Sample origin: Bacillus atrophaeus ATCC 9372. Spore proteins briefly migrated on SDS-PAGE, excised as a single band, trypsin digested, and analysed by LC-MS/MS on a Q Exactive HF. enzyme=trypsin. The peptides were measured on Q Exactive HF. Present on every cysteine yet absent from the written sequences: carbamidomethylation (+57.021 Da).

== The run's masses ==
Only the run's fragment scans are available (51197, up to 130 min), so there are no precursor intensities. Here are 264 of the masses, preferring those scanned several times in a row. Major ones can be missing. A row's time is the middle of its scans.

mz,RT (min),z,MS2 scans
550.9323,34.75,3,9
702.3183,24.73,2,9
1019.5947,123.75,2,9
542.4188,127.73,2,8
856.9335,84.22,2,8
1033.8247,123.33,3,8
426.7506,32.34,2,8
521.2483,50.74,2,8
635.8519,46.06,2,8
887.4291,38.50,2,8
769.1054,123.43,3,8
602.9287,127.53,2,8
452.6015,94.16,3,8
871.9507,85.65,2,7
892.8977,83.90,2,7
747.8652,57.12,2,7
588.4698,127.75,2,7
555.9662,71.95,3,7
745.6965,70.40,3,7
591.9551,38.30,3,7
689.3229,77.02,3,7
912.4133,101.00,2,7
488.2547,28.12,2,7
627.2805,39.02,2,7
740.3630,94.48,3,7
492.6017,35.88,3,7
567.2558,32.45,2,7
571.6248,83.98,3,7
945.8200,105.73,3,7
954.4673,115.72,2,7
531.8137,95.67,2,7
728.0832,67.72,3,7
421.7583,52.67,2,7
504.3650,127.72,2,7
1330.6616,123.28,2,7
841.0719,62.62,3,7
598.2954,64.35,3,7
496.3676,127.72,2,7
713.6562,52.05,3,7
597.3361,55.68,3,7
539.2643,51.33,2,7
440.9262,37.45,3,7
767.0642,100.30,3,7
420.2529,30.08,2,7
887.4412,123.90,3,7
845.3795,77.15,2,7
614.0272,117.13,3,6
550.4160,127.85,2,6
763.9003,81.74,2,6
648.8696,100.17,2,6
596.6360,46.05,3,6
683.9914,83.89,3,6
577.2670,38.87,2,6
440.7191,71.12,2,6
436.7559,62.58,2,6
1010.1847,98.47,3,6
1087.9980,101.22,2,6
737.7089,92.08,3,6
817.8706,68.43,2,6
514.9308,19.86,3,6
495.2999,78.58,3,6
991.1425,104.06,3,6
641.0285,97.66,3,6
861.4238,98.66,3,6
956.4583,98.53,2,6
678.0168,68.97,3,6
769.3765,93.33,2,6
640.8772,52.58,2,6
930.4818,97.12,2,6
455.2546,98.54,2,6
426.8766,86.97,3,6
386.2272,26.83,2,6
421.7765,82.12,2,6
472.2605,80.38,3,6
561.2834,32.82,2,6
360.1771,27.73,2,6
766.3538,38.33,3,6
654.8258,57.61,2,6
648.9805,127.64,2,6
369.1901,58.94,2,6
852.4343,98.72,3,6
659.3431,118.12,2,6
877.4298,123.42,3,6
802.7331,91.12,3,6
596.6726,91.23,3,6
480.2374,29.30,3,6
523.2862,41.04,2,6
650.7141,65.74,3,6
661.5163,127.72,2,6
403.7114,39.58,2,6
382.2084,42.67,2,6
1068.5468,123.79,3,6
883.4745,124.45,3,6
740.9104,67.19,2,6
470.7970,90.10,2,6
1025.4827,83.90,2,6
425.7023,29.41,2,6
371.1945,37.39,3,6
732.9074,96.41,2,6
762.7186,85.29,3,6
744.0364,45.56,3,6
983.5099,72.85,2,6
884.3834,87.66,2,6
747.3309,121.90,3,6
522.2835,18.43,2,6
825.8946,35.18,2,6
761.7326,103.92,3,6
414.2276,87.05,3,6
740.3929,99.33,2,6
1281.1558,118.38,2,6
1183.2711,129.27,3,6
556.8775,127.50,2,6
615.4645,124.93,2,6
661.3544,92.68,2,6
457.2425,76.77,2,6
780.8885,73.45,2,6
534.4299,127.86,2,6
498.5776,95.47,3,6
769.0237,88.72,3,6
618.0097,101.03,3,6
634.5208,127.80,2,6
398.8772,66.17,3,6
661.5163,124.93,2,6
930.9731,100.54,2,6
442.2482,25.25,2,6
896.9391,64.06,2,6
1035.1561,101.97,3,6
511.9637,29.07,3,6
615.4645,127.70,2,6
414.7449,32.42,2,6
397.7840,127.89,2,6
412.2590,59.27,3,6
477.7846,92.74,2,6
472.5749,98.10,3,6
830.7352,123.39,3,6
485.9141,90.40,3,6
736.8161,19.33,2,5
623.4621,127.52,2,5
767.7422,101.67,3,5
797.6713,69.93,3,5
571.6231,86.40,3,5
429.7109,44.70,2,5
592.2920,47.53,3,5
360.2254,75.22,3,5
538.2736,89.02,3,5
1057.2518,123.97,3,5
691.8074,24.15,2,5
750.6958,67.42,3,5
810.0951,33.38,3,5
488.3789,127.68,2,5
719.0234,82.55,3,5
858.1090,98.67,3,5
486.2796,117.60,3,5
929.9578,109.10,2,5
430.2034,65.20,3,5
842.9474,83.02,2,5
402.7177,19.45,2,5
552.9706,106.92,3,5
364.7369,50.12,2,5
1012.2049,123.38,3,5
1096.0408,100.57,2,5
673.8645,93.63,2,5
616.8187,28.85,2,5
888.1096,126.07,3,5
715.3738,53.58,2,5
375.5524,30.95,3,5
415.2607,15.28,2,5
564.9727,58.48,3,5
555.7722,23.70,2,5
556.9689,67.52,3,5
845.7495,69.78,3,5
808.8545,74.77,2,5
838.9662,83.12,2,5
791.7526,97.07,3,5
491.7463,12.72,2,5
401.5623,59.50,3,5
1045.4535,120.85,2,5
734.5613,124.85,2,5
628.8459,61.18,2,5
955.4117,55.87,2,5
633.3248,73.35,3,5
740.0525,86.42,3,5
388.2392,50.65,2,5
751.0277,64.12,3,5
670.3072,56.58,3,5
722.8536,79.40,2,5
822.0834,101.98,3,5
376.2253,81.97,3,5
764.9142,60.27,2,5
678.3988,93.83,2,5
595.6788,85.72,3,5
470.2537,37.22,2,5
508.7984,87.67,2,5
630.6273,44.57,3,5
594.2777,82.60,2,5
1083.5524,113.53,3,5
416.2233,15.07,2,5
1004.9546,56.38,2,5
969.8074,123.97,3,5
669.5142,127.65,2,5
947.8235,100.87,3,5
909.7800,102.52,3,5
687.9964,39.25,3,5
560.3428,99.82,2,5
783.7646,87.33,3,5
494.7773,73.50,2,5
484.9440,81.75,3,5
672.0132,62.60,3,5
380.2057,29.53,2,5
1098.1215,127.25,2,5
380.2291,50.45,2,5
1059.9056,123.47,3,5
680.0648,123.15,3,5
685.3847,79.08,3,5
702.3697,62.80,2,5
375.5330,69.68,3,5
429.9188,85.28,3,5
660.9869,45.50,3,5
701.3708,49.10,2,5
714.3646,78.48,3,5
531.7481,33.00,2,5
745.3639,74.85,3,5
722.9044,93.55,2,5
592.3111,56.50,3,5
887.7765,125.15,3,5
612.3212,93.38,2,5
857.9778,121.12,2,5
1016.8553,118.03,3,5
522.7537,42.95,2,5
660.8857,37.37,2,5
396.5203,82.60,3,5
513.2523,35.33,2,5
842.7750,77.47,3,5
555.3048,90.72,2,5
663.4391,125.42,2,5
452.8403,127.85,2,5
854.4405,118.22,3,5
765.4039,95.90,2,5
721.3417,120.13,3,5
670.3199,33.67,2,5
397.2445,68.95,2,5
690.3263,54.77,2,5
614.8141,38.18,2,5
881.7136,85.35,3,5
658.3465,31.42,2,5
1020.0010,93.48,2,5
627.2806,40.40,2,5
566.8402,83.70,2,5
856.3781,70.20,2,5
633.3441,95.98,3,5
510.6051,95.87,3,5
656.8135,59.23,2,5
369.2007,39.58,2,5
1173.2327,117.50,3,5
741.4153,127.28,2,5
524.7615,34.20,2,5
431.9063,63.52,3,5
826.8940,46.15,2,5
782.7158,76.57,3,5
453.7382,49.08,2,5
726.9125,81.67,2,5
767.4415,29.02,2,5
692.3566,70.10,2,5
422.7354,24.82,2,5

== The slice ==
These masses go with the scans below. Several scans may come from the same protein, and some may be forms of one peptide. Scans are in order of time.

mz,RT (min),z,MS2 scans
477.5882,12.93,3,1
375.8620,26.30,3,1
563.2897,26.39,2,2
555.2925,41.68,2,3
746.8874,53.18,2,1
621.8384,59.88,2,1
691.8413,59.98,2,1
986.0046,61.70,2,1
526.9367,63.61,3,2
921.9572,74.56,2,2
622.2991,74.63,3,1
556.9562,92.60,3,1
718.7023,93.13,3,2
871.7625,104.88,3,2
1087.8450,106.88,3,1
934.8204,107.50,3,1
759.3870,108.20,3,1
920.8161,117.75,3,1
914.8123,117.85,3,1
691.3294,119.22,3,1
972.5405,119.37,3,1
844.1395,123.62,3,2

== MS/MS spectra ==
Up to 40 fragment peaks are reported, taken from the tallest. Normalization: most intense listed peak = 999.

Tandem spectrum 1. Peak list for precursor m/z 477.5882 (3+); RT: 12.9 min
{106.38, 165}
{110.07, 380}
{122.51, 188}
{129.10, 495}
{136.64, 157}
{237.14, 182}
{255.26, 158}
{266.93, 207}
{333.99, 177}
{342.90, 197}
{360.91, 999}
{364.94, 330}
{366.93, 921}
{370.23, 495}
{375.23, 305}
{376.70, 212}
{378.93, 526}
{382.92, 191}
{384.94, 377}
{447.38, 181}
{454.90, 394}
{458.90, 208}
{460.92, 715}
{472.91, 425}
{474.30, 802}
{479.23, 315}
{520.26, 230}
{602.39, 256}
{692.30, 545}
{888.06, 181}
Candidate peptides:
* YRQEDHKVTVR	90%
Source protein: tRNA-specific 2-thiouridylase MnmA (mnmA, A0ABM5LZ82)
Fragment matches: 110.07 = imm. H, 370.23 = y6++, 375.23 = y3, 474.30 = y4, 479.23 = b7++, 602.39 = y5, 692.30 = b5

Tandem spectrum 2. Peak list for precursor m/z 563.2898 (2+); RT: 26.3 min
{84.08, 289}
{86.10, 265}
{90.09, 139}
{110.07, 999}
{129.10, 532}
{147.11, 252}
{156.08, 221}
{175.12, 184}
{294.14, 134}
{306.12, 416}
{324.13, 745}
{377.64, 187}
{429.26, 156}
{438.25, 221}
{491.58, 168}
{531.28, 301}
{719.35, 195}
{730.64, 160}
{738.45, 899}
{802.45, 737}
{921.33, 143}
Candidate peptides:
* ADHPIQGLM[Oxidation]K	90%
Source protein: YtfJ (BATR1942_12485, A0ABN3ZEK2)
Fragment matches: 84.08 = imm. K-NH3, 86.10 = imm. L/I, 110.07 = imm. H, 129.10 = y1-H2O, 147.11 = y1, 294.14 = y2, 306.12 = b3-H2O, 324.13 = b3, 719.35 = b7, 738.45 = y7-CH4SO, 802.45 = y7

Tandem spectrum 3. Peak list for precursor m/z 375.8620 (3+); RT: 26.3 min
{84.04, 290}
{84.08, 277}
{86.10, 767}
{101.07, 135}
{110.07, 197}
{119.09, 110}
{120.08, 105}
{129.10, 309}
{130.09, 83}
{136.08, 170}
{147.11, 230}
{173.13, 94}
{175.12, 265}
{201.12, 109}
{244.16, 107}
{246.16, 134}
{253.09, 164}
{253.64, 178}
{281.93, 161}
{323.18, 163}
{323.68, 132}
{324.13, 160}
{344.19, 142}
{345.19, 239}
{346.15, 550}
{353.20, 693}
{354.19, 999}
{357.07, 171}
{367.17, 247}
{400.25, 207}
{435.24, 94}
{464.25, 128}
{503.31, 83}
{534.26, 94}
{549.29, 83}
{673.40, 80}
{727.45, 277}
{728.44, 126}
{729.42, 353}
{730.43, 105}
Candidate peptides:
* ADHPIQGLM[Oxidation]K	99%
Source protein: YtfJ (BATR1942_12485, A0ABN3ZEK2)
Fragment matches: 84.04 = imm. Q-NH3, 84.08 = imm. K-NH3, 86.10 = imm. L/I, 101.07 = imm. Q, 110.07 = imm. H, 129.10 = y1-H2O, 130.09 = y1-NH3, 147.11 = y1, 324.13 = b3, 353.20 = y6++, 400.25 = y4-CH4SO, 464.25 = y4, 534.26 = b5

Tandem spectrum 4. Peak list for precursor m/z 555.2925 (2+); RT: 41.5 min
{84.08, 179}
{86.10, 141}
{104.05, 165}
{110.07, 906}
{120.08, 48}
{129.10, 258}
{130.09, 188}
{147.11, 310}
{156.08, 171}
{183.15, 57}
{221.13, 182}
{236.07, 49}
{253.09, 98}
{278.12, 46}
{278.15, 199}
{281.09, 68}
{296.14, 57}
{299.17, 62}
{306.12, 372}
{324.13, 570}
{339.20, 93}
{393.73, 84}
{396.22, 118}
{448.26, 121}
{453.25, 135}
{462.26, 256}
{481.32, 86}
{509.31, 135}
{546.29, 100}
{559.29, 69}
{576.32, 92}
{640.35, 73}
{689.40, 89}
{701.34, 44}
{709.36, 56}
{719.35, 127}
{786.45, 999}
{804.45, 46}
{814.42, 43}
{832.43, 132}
Compared with scan 3, the neutral mass is about 15.99 Da lighter. The peaks in common include scan 3's b3 and y1. Shifted by that mass: that scan's y4 to 448.26.
Candidate peptides:
* ADHPIQGLMK	99%
Source protein: YtfJ (BATR1942_12485, A0ABN3ZEK2)
Fragment matches: 84.08 = imm. K-NH3, 86.10 = imm. L/I, 104.05 = imm. M, 110.07 = imm. H, 129.10 = y1-H2O, 130.09 = y1-NH3, 147.11 = y1, 253.09 = int DH, 278.15 = y2, 296.14 = a3, 299.17 = int IQG, 306.12 = b3-H2O, 324.13 = b3, 339.20 = int PIQ, 393.73 = y7++, 396.22 = int PIQG, 448.26 = y4, 462.26 = y8++, 509.31 = int PIQGL, 546.29 = precursor-H2O++, 559.29 = y5-NH3, 576.32 = y5, 640.35 = int PIQGLM, 689.40 = y6, 701.34 = b7-H2O, 719.35 = b7, 786.45 = y7, 814.42 = b8-H2O, 832.43 = b8

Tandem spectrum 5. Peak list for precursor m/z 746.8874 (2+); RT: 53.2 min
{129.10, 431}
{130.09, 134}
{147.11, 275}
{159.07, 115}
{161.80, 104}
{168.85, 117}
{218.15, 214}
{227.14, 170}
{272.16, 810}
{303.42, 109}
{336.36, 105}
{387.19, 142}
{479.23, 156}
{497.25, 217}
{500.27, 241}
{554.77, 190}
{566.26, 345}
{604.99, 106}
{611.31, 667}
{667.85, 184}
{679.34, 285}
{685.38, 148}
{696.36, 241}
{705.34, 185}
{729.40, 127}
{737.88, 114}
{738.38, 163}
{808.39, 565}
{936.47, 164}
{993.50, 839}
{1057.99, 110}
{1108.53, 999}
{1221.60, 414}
Candidate peptides:
* TGILDGKEISCTAK	99%
Source protein: tRNA-specific 2-thiouridylase MnmA (mnmA, A0ABM5LZ82)
Fragment matches: 129.10 = y1-H2O, 130.09 = y1-NH3, 147.11 = y1, 159.07 = b2, 218.15 = y2, 272.16 = b3, 479.23 = y4, 497.25 = y9++, 500.27 = b5, 554.77 = y10++, 566.26 = y5, 611.31 = y11++, 667.85 = y12++, 679.34 = y6, 685.38 = b7, 696.36 = y13++, 737.88 = precursor-H2O++, 738.38 = precursor-NH3++, 808.39 = y7, 936.47 = y8, 993.50 = y9, 1108.53 = y10, 1221.60 = y11

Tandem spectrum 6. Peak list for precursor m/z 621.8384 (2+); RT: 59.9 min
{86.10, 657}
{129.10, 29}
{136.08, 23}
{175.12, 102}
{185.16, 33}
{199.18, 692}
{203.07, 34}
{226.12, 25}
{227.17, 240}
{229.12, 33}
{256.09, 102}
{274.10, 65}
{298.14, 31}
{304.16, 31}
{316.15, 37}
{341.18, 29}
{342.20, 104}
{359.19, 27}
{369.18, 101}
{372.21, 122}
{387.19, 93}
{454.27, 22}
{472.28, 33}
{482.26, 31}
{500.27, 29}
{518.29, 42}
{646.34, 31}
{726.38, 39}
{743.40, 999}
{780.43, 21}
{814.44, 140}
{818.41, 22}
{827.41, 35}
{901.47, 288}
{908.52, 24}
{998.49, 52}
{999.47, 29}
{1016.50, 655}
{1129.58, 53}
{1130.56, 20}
Candidate peptides:
* LLDSAPQTIER	99%
Source protein: YtfJ (BATR1942_12485, A0ABN3ZEK2)
Fragment matches: 86.10 = imm. L/I, 175.12 = y1, 199.18 = a2, 203.07 = int DS, 226.12 = int PQ, 227.17 = b2, 229.12 = int LD, 256.09 = int DSA-H2O, 274.10 = int DSA, 298.14 = int LDS-H2O, 304.16 = y2, 316.15 = int LDS, 342.20 = b3, 372.21 = y6++, 387.19 = int LDSA, 472.28 = a5, 482.26 = b5-H2O, 500.27 = b5, 518.29 = y4, 726.38 = y6-NH3, 743.40 = y6, 814.44 = y7, 901.47 = y8, 998.49 = y9-H2O, 999.47 = y9-NH3, 1016.50 = y9, 1129.58 = y10

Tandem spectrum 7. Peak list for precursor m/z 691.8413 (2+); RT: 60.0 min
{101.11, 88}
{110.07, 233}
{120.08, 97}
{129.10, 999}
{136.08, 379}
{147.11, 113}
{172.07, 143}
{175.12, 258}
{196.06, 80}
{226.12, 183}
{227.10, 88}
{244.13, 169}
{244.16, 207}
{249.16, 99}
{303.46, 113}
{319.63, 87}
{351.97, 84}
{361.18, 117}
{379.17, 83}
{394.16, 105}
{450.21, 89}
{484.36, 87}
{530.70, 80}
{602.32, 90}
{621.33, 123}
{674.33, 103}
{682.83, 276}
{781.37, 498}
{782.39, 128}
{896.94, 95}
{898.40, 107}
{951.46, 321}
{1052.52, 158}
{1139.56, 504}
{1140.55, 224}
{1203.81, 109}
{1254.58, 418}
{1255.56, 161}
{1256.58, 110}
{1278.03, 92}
Candidate peptides:
* KDSTGICFIGER	99%
Source protein: tRNA-specific 2-thiouridylase MnmA (mnmA, A0ABM5LZ82)
Fragment matches: 101.11 = a1, 120.08 = imm. F, 175.12 = y1, 226.12 = b2-H2O, 227.10 = b2-NH3, 244.13 = b2, 361.18 = y3, 602.32 = b6, 621.33 = y5, 682.83 = precursor-H2O++, 781.37 = y6, 951.46 = y8, 1052.52 = y9, 1139.56 = y10, 1254.58 = y11

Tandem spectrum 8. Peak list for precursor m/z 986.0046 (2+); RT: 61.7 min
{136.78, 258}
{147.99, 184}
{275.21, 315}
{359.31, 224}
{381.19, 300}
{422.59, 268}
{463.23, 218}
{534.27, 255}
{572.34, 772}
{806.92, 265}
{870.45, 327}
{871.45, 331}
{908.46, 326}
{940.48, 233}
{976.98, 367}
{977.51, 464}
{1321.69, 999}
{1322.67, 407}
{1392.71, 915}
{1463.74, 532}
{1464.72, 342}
Candidate peptides:
* VGFGFAAGGSEFGSKPAEKK	90%
Source protein: YtfJ (BATR1942_12485, A0ABN3ZEK2)
Fragment matches: 275.21 = y2, 572.34 = y5, 1392.71 = y14, 1463.74 = y15

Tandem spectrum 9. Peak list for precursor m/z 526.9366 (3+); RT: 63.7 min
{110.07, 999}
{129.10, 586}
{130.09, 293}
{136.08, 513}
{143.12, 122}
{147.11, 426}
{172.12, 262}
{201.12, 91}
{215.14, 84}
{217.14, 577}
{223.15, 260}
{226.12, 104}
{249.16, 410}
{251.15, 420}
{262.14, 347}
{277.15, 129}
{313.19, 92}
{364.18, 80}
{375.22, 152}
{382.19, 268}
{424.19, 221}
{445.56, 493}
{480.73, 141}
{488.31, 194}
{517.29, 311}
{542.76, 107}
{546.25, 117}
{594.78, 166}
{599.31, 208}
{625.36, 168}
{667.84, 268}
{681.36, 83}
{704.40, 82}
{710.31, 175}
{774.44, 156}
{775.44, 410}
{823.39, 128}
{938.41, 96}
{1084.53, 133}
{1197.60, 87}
Candidate peptides:
* MLHLDENTHLIDK	99%
Source protein: YtfJ (BATR1942_12485, A0ABN3ZEK2)
Fragment matches: 110.07 = imm. H, 129.10 = y1-H2O, 130.09 = y1-NH3, 147.11 = y1, 217.14 = a2, 223.15 = int LH-CO, 251.15 = int LH, 262.14 = y2, 313.19 = y5++, 364.18 = b3-H2O, 375.22 = y3, 382.19 = b3, 445.56 = y11+++, 488.31 = y4, 542.76 = y9++, 546.25 = b9++, 599.31 = y10++, 625.36 = y5, 667.84 = y11++, 1084.53 = y9

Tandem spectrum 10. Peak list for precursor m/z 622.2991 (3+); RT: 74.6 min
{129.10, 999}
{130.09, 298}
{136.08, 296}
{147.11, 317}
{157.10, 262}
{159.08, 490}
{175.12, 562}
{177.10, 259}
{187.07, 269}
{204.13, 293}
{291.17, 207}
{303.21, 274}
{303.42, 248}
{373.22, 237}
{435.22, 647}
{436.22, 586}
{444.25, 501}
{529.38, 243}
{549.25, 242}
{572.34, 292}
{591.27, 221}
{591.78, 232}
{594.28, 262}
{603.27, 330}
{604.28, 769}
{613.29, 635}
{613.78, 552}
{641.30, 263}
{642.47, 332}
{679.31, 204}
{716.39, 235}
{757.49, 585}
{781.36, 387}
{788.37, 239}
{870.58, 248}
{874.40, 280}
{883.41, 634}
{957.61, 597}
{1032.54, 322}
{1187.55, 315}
Candidate peptides:
* VGFGFAAGGSEFGSKPAEK + a sodium ion in place of a proton (+21.982 Da) (site open)	40%
Source protein: YtfJ (BATR1942_12485, A0ABN3ZEK2), if the peptide is right
Fragment matches: 129.10 = a2, 130.09 = y1-NH3, 147.11 = y1, 157.10 = b2, 444.25 = y4, 572.34 = y5, 679.31 = y14++, 716.39 = y7, 781.36 = y16++, 874.40 = y18-H2O++, 883.41 = y18++

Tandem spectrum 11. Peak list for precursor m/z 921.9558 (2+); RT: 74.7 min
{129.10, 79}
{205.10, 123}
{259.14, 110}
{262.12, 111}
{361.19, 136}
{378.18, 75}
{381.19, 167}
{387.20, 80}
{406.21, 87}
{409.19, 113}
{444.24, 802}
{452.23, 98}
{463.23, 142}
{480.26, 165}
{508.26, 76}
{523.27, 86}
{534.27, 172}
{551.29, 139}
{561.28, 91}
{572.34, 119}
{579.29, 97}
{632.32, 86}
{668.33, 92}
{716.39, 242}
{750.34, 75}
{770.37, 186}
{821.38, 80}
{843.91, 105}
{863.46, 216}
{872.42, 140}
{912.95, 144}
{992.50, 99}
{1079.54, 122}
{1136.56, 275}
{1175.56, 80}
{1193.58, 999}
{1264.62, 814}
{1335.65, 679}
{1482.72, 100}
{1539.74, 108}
Against scan 8, this peptide measures about 128.10 Da lighter. Moved by the same mass: that scan's y5 to 444.24 (y4 here), y14 to 1264.62 (y13 here), y15 to 1335.65 (y14 here).
Candidate peptides:
* VGFGFAAGGSEFGSKPAEK	99%
Source protein: YtfJ (BATR1942_12485, A0ABN3ZEK2)
Fragment matches: 129.10 = a2, 205.10 = int GF, 262.12 = int GFG, 361.19 = b4, 409.19 = int GFGF, 444.24 = y4, 480.26 = a5, 508.26 = b5, 561.28 = b6-H2O, 572.34 = y5, 579.29 = b6, 632.32 = b7-H2O, 668.33 = y14++, 716.39 = y7, 770.37 = y16++, 843.91 = y17++, 863.46 = y8, 872.42 = y18++, 912.95 = precursor-H2O++, 992.50 = y9, 1079.54 = y10, 1136.56 = y11, 1175.56 = y12-H2O, 1193.58 = y12, 1264.62 = y13, 1335.65 = y14, 1482.72 = y15, 1539.74 = y16

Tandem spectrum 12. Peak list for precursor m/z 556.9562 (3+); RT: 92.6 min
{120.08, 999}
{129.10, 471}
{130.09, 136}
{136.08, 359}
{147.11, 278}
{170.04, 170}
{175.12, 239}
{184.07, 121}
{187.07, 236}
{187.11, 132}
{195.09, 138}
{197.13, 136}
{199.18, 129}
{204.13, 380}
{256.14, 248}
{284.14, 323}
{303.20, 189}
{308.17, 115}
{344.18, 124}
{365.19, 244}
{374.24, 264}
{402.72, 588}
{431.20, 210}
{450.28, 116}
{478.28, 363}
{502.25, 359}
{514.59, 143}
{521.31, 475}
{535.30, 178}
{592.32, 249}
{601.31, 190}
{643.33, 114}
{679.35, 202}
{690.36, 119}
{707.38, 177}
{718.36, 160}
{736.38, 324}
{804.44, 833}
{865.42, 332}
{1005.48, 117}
Candidate peptides:
* HGLGIGGSGEPWFAVGK	99%
Source protein: tRNA-specific 2-thiouridylase MnmA (mnmA, A0ABM5LZ82)
Fragment matches: 120.08 = imm. F, 129.10 = y1-H2O, 130.09 = y1-NH3, 147.11 = y1, 187.07 = int GE, 187.11 = y2-NH3, 195.09 = b2, 204.13 = y2, 256.14 = int PW-CO, 284.14 = int PW, 303.20 = y3, 308.17 = b3, 365.19 = b4, 374.24 = y4, 402.72 = y7++, 431.20 = int PWF, 450.28 = a5, 478.28 = b5, 502.25 = int PWFA, 521.31 = y5, 535.30 = b6, 592.32 = b7, 601.31 = int PWFAV, 679.35 = b8, 690.36 = y6-NH3, 707.38 = y6, 718.36 = b9-H2O, 736.38 = b9, 804.44 = y7, 865.42 = b10

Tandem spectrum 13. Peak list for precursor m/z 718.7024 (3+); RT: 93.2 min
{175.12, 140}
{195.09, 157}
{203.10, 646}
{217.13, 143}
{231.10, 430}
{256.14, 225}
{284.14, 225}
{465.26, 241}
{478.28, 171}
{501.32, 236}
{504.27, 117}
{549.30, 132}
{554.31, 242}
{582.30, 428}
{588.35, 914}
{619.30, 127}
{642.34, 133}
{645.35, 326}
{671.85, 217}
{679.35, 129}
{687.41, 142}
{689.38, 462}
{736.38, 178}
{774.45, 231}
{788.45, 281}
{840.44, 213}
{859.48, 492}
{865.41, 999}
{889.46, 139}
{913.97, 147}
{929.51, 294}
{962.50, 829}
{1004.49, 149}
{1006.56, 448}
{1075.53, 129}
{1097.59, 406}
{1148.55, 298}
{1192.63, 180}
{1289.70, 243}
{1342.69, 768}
Against scan 12, this peptide measures about 485.24 Da heavier. Shared peaks include that scan's b2, b5, b8, b9 and b10. Moved by the same mass: scan 12's y2 to 689.38 (y6 here), y3 to 788.45 (y7 here), y4 to 859.48 (y8 here), y5 to 1006.56 (y9 here), y6 to 1192.63 (y10 here).
Candidate peptides:
* HGLGIGGSGEPWFAVGKDLEK	99%
Source protein: tRNA-specific 2-thiouridylase MnmA (mnmA, A0ABM5LZ82)
Fragment matches: 195.09 = b2, 478.28 = b5, 504.27 = y4, 645.35 = y11++, 679.35 = b8, 689.38 = y6, 736.38 = b9, 788.45 = y7, 859.48 = y8, 865.41 = b10, 1004.49 = b20++, 1006.56 = y9, 1148.55 = b12, 1192.63 = y10, 1289.70 = y11

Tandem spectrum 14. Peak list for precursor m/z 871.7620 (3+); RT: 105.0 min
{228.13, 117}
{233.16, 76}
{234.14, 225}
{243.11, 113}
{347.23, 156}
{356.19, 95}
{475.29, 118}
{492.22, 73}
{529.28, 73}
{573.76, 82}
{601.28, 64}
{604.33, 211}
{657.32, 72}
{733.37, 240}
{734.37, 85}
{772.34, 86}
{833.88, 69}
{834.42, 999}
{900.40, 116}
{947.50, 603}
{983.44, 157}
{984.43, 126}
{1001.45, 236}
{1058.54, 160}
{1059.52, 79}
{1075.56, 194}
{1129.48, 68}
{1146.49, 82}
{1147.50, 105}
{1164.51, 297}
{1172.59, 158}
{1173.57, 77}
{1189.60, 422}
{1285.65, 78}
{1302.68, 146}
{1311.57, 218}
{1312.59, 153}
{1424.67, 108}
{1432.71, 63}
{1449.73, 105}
Candidate peptides:
* GLDENKDQTYFLNQLTEEQLSK	99%
Source protein: tRNA-specific 2-thiouridylase MnmA (mnmA, A0ABM5LZ82)
Fragment matches: 228.13 = int LN, 234.14 = y2, 243.11 = int NQ, 347.23 = y3, 356.19 = int LNQ, 475.29 = y4, 492.22 = b9-H2O++, 529.28 = y9-H2O++, 573.76 = b10-H2O++, 604.33 = y5, 657.32 = b6, 733.37 = y6, 772.34 = b7, 833.88 = b14++, 834.42 = y7, 900.40 = b8, 947.50 = y8, 983.44 = b9-H2O, 984.43 = b9-NH3, 1001.45 = b9, 1058.54 = y9-NH3, 1075.56 = y9, 1146.49 = b10-H2O, 1147.50 = b10-NH3, 1164.51 = b10, 1172.59 = y10-NH3, 1189.60 = y10, 1285.65 = y11-NH3, 1302.68 = y11, 1311.57 = b11, 1424.67 = b12, 1432.71 = y12-NH3

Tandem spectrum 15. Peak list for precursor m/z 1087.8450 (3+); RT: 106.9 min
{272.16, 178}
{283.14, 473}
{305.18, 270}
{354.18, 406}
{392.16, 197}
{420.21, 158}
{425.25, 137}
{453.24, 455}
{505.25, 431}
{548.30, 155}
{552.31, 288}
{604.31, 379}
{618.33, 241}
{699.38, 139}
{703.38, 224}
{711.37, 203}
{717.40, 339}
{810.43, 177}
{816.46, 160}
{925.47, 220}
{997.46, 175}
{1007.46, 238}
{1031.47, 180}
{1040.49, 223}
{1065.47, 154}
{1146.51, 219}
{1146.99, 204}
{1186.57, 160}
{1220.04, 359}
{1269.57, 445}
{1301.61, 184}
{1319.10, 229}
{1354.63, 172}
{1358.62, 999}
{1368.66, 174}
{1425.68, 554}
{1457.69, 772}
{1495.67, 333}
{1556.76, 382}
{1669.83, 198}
Candidate peptides:
* AVTPGQAVVFYDGEECLGGGTIDDVYKDGTK	99%
Source protein: tRNA-specific 2-thiouridylase MnmA (mnmA, A0ABM5LZ82)
Fragment matches: 272.16 = b3, 283.14 = int PGQ, 305.18 = y3, 354.18 = int PGQA, 420.21 = y4, 453.24 = int PGQAV, 548.30 = y5, 552.31 = int PGQAVV, 711.37 = y6, 810.43 = y7, 925.47 = y8, 997.46 = y28+++, 1007.46 = y19++, 1040.49 = y9, 1146.51 = y21++, 1220.04 = y22++, 1269.57 = y23++, 1319.10 = y24++, 1354.63 = y25++, 1368.66 = y13, 1425.68 = y14, 1495.67 = y28++

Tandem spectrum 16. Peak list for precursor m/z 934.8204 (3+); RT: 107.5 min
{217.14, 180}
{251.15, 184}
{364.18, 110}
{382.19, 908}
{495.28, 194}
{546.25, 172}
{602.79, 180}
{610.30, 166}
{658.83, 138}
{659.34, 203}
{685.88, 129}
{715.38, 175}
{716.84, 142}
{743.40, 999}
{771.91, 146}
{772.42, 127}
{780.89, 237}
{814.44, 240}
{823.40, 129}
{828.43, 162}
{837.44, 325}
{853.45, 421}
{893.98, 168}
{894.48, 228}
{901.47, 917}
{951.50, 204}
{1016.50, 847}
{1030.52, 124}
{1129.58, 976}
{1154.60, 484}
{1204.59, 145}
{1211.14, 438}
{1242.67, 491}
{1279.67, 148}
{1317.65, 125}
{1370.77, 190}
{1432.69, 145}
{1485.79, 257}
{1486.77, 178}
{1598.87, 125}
Against scan 9, this peptide measures about 1223.65 Da heavier. Shared peaks include that scan's b3 and b9++. Shifted by that mass, divided by the ion's charge: scan 9's y1 to 1370.77 (y12 here), y2 to 1485.79 (y13 here), y3 to 1598.87 (y14 here), y9++ to 1154.60 (y20++ here), y10++ to 1211.14 (y21++ here).
Candidate peptides:
* MLHLDENTHLIDKLLDSAPQTIER	99%
Source protein: YtfJ (BATR1942_12485, A0ABN3ZEK2)
Fragment matches: 217.14 = a2, 251.15 = int LH, 364.18 = b3-H2O, 382.19 = b3, 495.28 = b4, 546.25 = b9++, 602.79 = b10++, 610.30 = b5, 659.34 = b11++, 685.88 = y12++, 716.84 = b12++, 743.40 = y6, 780.89 = b13++, 814.44 = y7, 828.43 = b14-H2O++, 837.44 = b14++, 853.45 = y22+++, 893.98 = b15++, 894.48 = b15++ isotope, 901.47 = y8, 951.50 = b16++, 1016.50 = y9, 1030.52 = b18++, 1129.58 = y10, 1154.60 = y20++, 1204.59 = b10, 1211.14 = y21++, 1242.67 = y11, 1279.67 = y22++, 1317.65 = b11, 1370.77 = y12, 1432.69 = b12, 1485.79 = y13, 1598.87 = y14

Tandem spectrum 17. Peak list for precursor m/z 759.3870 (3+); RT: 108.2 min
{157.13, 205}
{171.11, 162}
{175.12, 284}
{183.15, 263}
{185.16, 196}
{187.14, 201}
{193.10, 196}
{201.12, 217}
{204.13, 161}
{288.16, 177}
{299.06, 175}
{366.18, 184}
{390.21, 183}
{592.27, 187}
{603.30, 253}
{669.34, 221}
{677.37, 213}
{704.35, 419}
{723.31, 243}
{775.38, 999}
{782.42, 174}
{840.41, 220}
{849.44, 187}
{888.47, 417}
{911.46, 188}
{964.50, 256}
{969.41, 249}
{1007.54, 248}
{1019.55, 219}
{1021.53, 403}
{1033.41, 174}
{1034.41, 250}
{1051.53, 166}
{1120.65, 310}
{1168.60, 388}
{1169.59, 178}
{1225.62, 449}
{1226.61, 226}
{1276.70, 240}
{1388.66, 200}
Candidate peptides:
* AFLEHALSLGADYLATGHYAR	90%
Source protein: tRNA-specific 2-thiouridylase MnmA (mnmA, A0ABM5LZ82)
Fragment matches: 175.12 = y1, 603.30 = y5, 669.34 = b6, 704.35 = y6, 775.38 = y7, 782.42 = b7, 888.47 = y8, 1051.53 = y9, 1225.62 = b12

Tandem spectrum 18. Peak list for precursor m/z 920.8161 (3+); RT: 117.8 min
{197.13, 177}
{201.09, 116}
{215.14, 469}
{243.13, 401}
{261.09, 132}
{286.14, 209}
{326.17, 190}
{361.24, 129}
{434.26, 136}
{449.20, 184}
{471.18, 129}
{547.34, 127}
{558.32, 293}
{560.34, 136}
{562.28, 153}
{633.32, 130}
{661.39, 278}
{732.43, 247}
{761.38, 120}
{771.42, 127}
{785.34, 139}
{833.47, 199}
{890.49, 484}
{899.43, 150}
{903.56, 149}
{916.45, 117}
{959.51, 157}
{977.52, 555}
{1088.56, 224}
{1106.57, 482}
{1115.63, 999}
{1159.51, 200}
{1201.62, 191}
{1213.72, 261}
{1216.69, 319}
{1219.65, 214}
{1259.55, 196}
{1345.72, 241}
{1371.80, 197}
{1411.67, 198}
Candidate peptides:
* EMIDVNTIIGDP[Oxidation]VETPDGSVILTVSK picked at isotope +2	75%
* EM[Oxidation]IDVNTIIGDPVETPDGSVILTVSK picked at isotope +2	15%
Source protein: YtfJ (BATR1942_12485, A0ABN3ZEK2)
Fragment matches, assuming the first: 261.09 = b2, 286.14 = int IGD, 434.26 = y4, 471.18 = b4-H2O, 547.34 = y5, 558.32 = y11++, 785.34 = b7-H2O, 899.43 = b8-NH3, 903.56 = y9, 916.45 = b8, 1115.63 = y11, 1216.69 = y12, 1345.72 = y13

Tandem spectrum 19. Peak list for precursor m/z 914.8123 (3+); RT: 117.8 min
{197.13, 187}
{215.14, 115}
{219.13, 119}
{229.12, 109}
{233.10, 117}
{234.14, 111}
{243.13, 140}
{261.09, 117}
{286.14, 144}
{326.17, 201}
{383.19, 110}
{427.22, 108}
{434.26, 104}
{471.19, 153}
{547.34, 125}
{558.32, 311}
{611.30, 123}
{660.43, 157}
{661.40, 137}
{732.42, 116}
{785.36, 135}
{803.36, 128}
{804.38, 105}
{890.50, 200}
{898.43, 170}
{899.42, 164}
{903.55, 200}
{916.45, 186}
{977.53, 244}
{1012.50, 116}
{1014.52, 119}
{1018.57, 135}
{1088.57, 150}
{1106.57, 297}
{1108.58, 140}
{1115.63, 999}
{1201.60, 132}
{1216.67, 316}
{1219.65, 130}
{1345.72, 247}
Candidate peptides:
* EMIDVNTIIGDPVETPDGSVILTVSK	99%
Source protein: YtfJ (BATR1942_12485, A0ABN3ZEK2)
Fragment matches: 197.13 = int PV, 215.14 = int TI, 229.12 = int ID, 233.10 = a2, 234.14 = y2, 261.09 = b2, 326.17 = int PVE, 383.19 = int IGDP, 427.22 = int PVET, 434.26 = y4, 471.19 = b4-H2O, 547.34 = y5, 558.32 = y11++, 660.43 = y6, 785.36 = b7-H2O, 803.36 = b7, 898.43 = b8-H2O, 899.42 = b8-NH3, 903.55 = y9, 916.45 = b8, 1012.50 = b9-NH3, 1018.57 = y10, 1115.63 = y11, 1216.67 = y12, 1345.72 = y13
Likely also present: GIDYLAQGTLYTDIIESGTATAQTIK [z=3] - 286.14 = b3, 977.53 = y10, 1106.57 = y11, 1219.65 = y12

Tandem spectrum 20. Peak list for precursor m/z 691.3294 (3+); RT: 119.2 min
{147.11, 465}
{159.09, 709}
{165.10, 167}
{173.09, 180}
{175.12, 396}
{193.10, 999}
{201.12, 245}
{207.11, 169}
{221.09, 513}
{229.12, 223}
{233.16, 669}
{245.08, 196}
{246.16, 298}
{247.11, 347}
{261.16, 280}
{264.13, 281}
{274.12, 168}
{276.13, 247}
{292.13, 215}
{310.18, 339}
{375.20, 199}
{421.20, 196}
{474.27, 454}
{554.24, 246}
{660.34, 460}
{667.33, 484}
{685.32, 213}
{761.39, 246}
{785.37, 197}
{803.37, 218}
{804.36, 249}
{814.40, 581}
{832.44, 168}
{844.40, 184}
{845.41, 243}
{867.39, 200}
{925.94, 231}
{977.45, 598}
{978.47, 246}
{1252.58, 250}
Candidate peptides:
* QYWDKVFQYFLDEYK	99%
Source protein: tRNA-specific 2-thiouridylase MnmA (mnmA, A0ABM5LZ82)
Fragment matches: 147.11 = y1, 159.09 = imm. W, 264.13 = a2, 274.12 = b2-H2O, 292.13 = b2, 310.18 = y2, 375.20 = int VFQ, 421.20 = y3-H2O, 554.24 = y4, 667.33 = y5, 685.32 = precursor-H2O+++, 803.37 = b6-NH3, 814.40 = y6, 977.45 = y7, 1252.58 = y9

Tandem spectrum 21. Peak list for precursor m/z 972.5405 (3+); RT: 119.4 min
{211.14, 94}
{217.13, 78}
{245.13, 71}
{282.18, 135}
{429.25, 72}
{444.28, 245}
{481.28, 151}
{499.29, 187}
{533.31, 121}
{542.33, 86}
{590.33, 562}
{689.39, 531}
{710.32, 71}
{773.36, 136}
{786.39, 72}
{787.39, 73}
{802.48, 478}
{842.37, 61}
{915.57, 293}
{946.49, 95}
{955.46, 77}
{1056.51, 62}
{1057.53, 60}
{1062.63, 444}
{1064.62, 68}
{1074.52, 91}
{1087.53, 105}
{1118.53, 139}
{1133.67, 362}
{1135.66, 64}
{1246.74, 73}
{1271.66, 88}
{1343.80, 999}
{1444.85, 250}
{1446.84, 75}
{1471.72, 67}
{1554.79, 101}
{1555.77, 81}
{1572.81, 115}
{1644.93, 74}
Candidate peptides:
* EQKLPFGGGSGGGVSITPIAFLIVGTTGVR	90%
Source protein: YtfJ (BATR1942_12485, A0ABN3ZEK2)
Fragment matches: 211.14 = int LP, 217.13 = int PF-CO, 245.13 = int PF, 282.18 = int PIA, 429.25 = int PIAF, 481.28 = b4-H2O, 499.29 = b4, 533.31 = y5, 542.33 = int PIAFL, 590.33 = y6, 689.39 = y7, 802.48 = y8, 915.57 = y9, 1062.63 = y10, 1133.67 = y11, 1343.80 = y13, 1444.85 = y14, 1554.79 = b17-H2O, 1555.77 = b17-NH3, 1572.81 = b17

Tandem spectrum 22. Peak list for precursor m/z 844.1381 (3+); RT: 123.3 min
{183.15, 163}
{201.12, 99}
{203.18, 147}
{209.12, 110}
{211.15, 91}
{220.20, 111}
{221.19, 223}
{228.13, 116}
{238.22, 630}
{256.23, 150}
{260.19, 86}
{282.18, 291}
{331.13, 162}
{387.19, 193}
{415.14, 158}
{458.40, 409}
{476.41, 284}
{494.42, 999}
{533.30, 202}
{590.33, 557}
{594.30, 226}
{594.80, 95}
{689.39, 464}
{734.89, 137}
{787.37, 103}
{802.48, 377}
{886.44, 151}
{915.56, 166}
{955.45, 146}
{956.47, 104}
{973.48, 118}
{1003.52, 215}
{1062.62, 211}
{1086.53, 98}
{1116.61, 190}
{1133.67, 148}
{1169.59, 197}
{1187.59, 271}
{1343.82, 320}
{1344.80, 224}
Relative to scan 21, the neutral mass is about 385.21 Da lighter. Shared peaks include that scan's y5, y6, y7, y8, y9, y10 and y11. Shifted by that mass: that scan's b17 to 1187.59 (b14 here).
Candidate peptides:
* LPFGGGSGGGVSITPIAFLIVGTTGVR	90%
Source protein: YtfJ (BATR1942_12485, A0ABN3ZEK2)
Fragment matches: 183.15 = a2, 201.12 = int SI, 211.15 = b2, 282.18 = int PIA, 533.30 = y5, 590.33 = y6, 689.39 = y7, 787.37 = b10, 802.48 = y8, 886.44 = b11, 915.56 = y9, 955.45 = b12-H2O, 973.48 = b12, 1062.62 = y10, 1133.67 = y11, 1169.59 = b14-H2O, 1187.59 = b14

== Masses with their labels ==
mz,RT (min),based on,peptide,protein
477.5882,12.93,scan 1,YRQEDHKVTVR,mnmA
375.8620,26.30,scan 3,ADHPIQGLM[Oxidation]K,YtfJ (A0ABN3ZEK2)
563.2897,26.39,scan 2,ADHPIQGLM[Oxidation]K,YtfJ (A0ABN3ZEK2)
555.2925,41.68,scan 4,ADHPIQGLMK,YtfJ (A0ABN3ZEK2)
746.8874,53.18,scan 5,TGILDGKEISCTAK,mnmA
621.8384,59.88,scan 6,LLDSAPQTIER,YtfJ (A0ABN3ZEK2)
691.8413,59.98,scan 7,KDSTGICFIGER,mnmA
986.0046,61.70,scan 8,VGFGFAAGGSEFGSKPAEKK,YtfJ (A0ABN3ZEK2)
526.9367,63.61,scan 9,MLHLDENTHLIDK,YtfJ (A0ABN3ZEK2)
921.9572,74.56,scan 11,VGFGFAAGGSEFGSKPAEK,YtfJ (A0ABN3ZEK2)
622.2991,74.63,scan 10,"VGFGFAAGGSEFGSKPAEK plus a sodium ion in place of a proton (+21.982 Da), site not determined (only a guess)","YtfJ (A0ABN3ZEK2), if the peptide is right"
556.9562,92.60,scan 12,HGLGIGGSGEPWFAVGK,mnmA
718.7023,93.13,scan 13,HGLGIGGSGEPWFAVGKDLEK,mnmA
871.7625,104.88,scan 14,GLDENKDQTYFLNQLTEEQLSK,mnmA
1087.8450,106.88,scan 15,AVTPGQAVVFYDGEECLGGGTIDDVYKDGTK,mnmA
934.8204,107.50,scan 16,MLHLDENTHLIDKLLDSAPQTIER,YtfJ (A0ABN3ZEK2)
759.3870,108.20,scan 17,AFLEHALSLGADYLATGHYAR,mnmA
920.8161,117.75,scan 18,EMIDVNTIIGDP[Oxidation]VETPDGSVILTVSK picked at isotope +2 (site uncertain),YtfJ (A0ABN3ZEK2)
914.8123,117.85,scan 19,EMIDVNTIIGDPVETPDGSVILTVSK,YtfJ (A0ABN3ZEK2)
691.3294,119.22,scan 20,QYWDKVFQYFLDEYK,mnmA
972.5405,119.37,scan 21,EQKLPFGGGSGGGVSITPIAFLIVGTTGVR,YtfJ (A0ABN3ZEK2)
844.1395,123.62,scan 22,LPFGGGSGGGVSITPIAFLIVGTTGVR,YtfJ (A0ABN3ZEK2)

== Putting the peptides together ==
- Scans 1, 5, 7, 12, 13, 14, 15, 17 and 20: 9 peptides of tRNA-specific 2-thiouridylase MnmA (mnmA, A0ABM5LZ82). These scans cover residues 79-93, 112-132, 145-166, 194-205, 245-265, 294-307, 310-320 and 337-367 of its 371 residues.
- Scans 2, 3, 4, 6, 8, 9, 11, 16, 18, 19, 21 and 22: 9 peptides of YtfJ (BATR1942_12485, A0ABN3ZEK2). These scans cover residues 2-11, 19-64 and 72-125 of its 146 residues. Scan 10 may belong here too.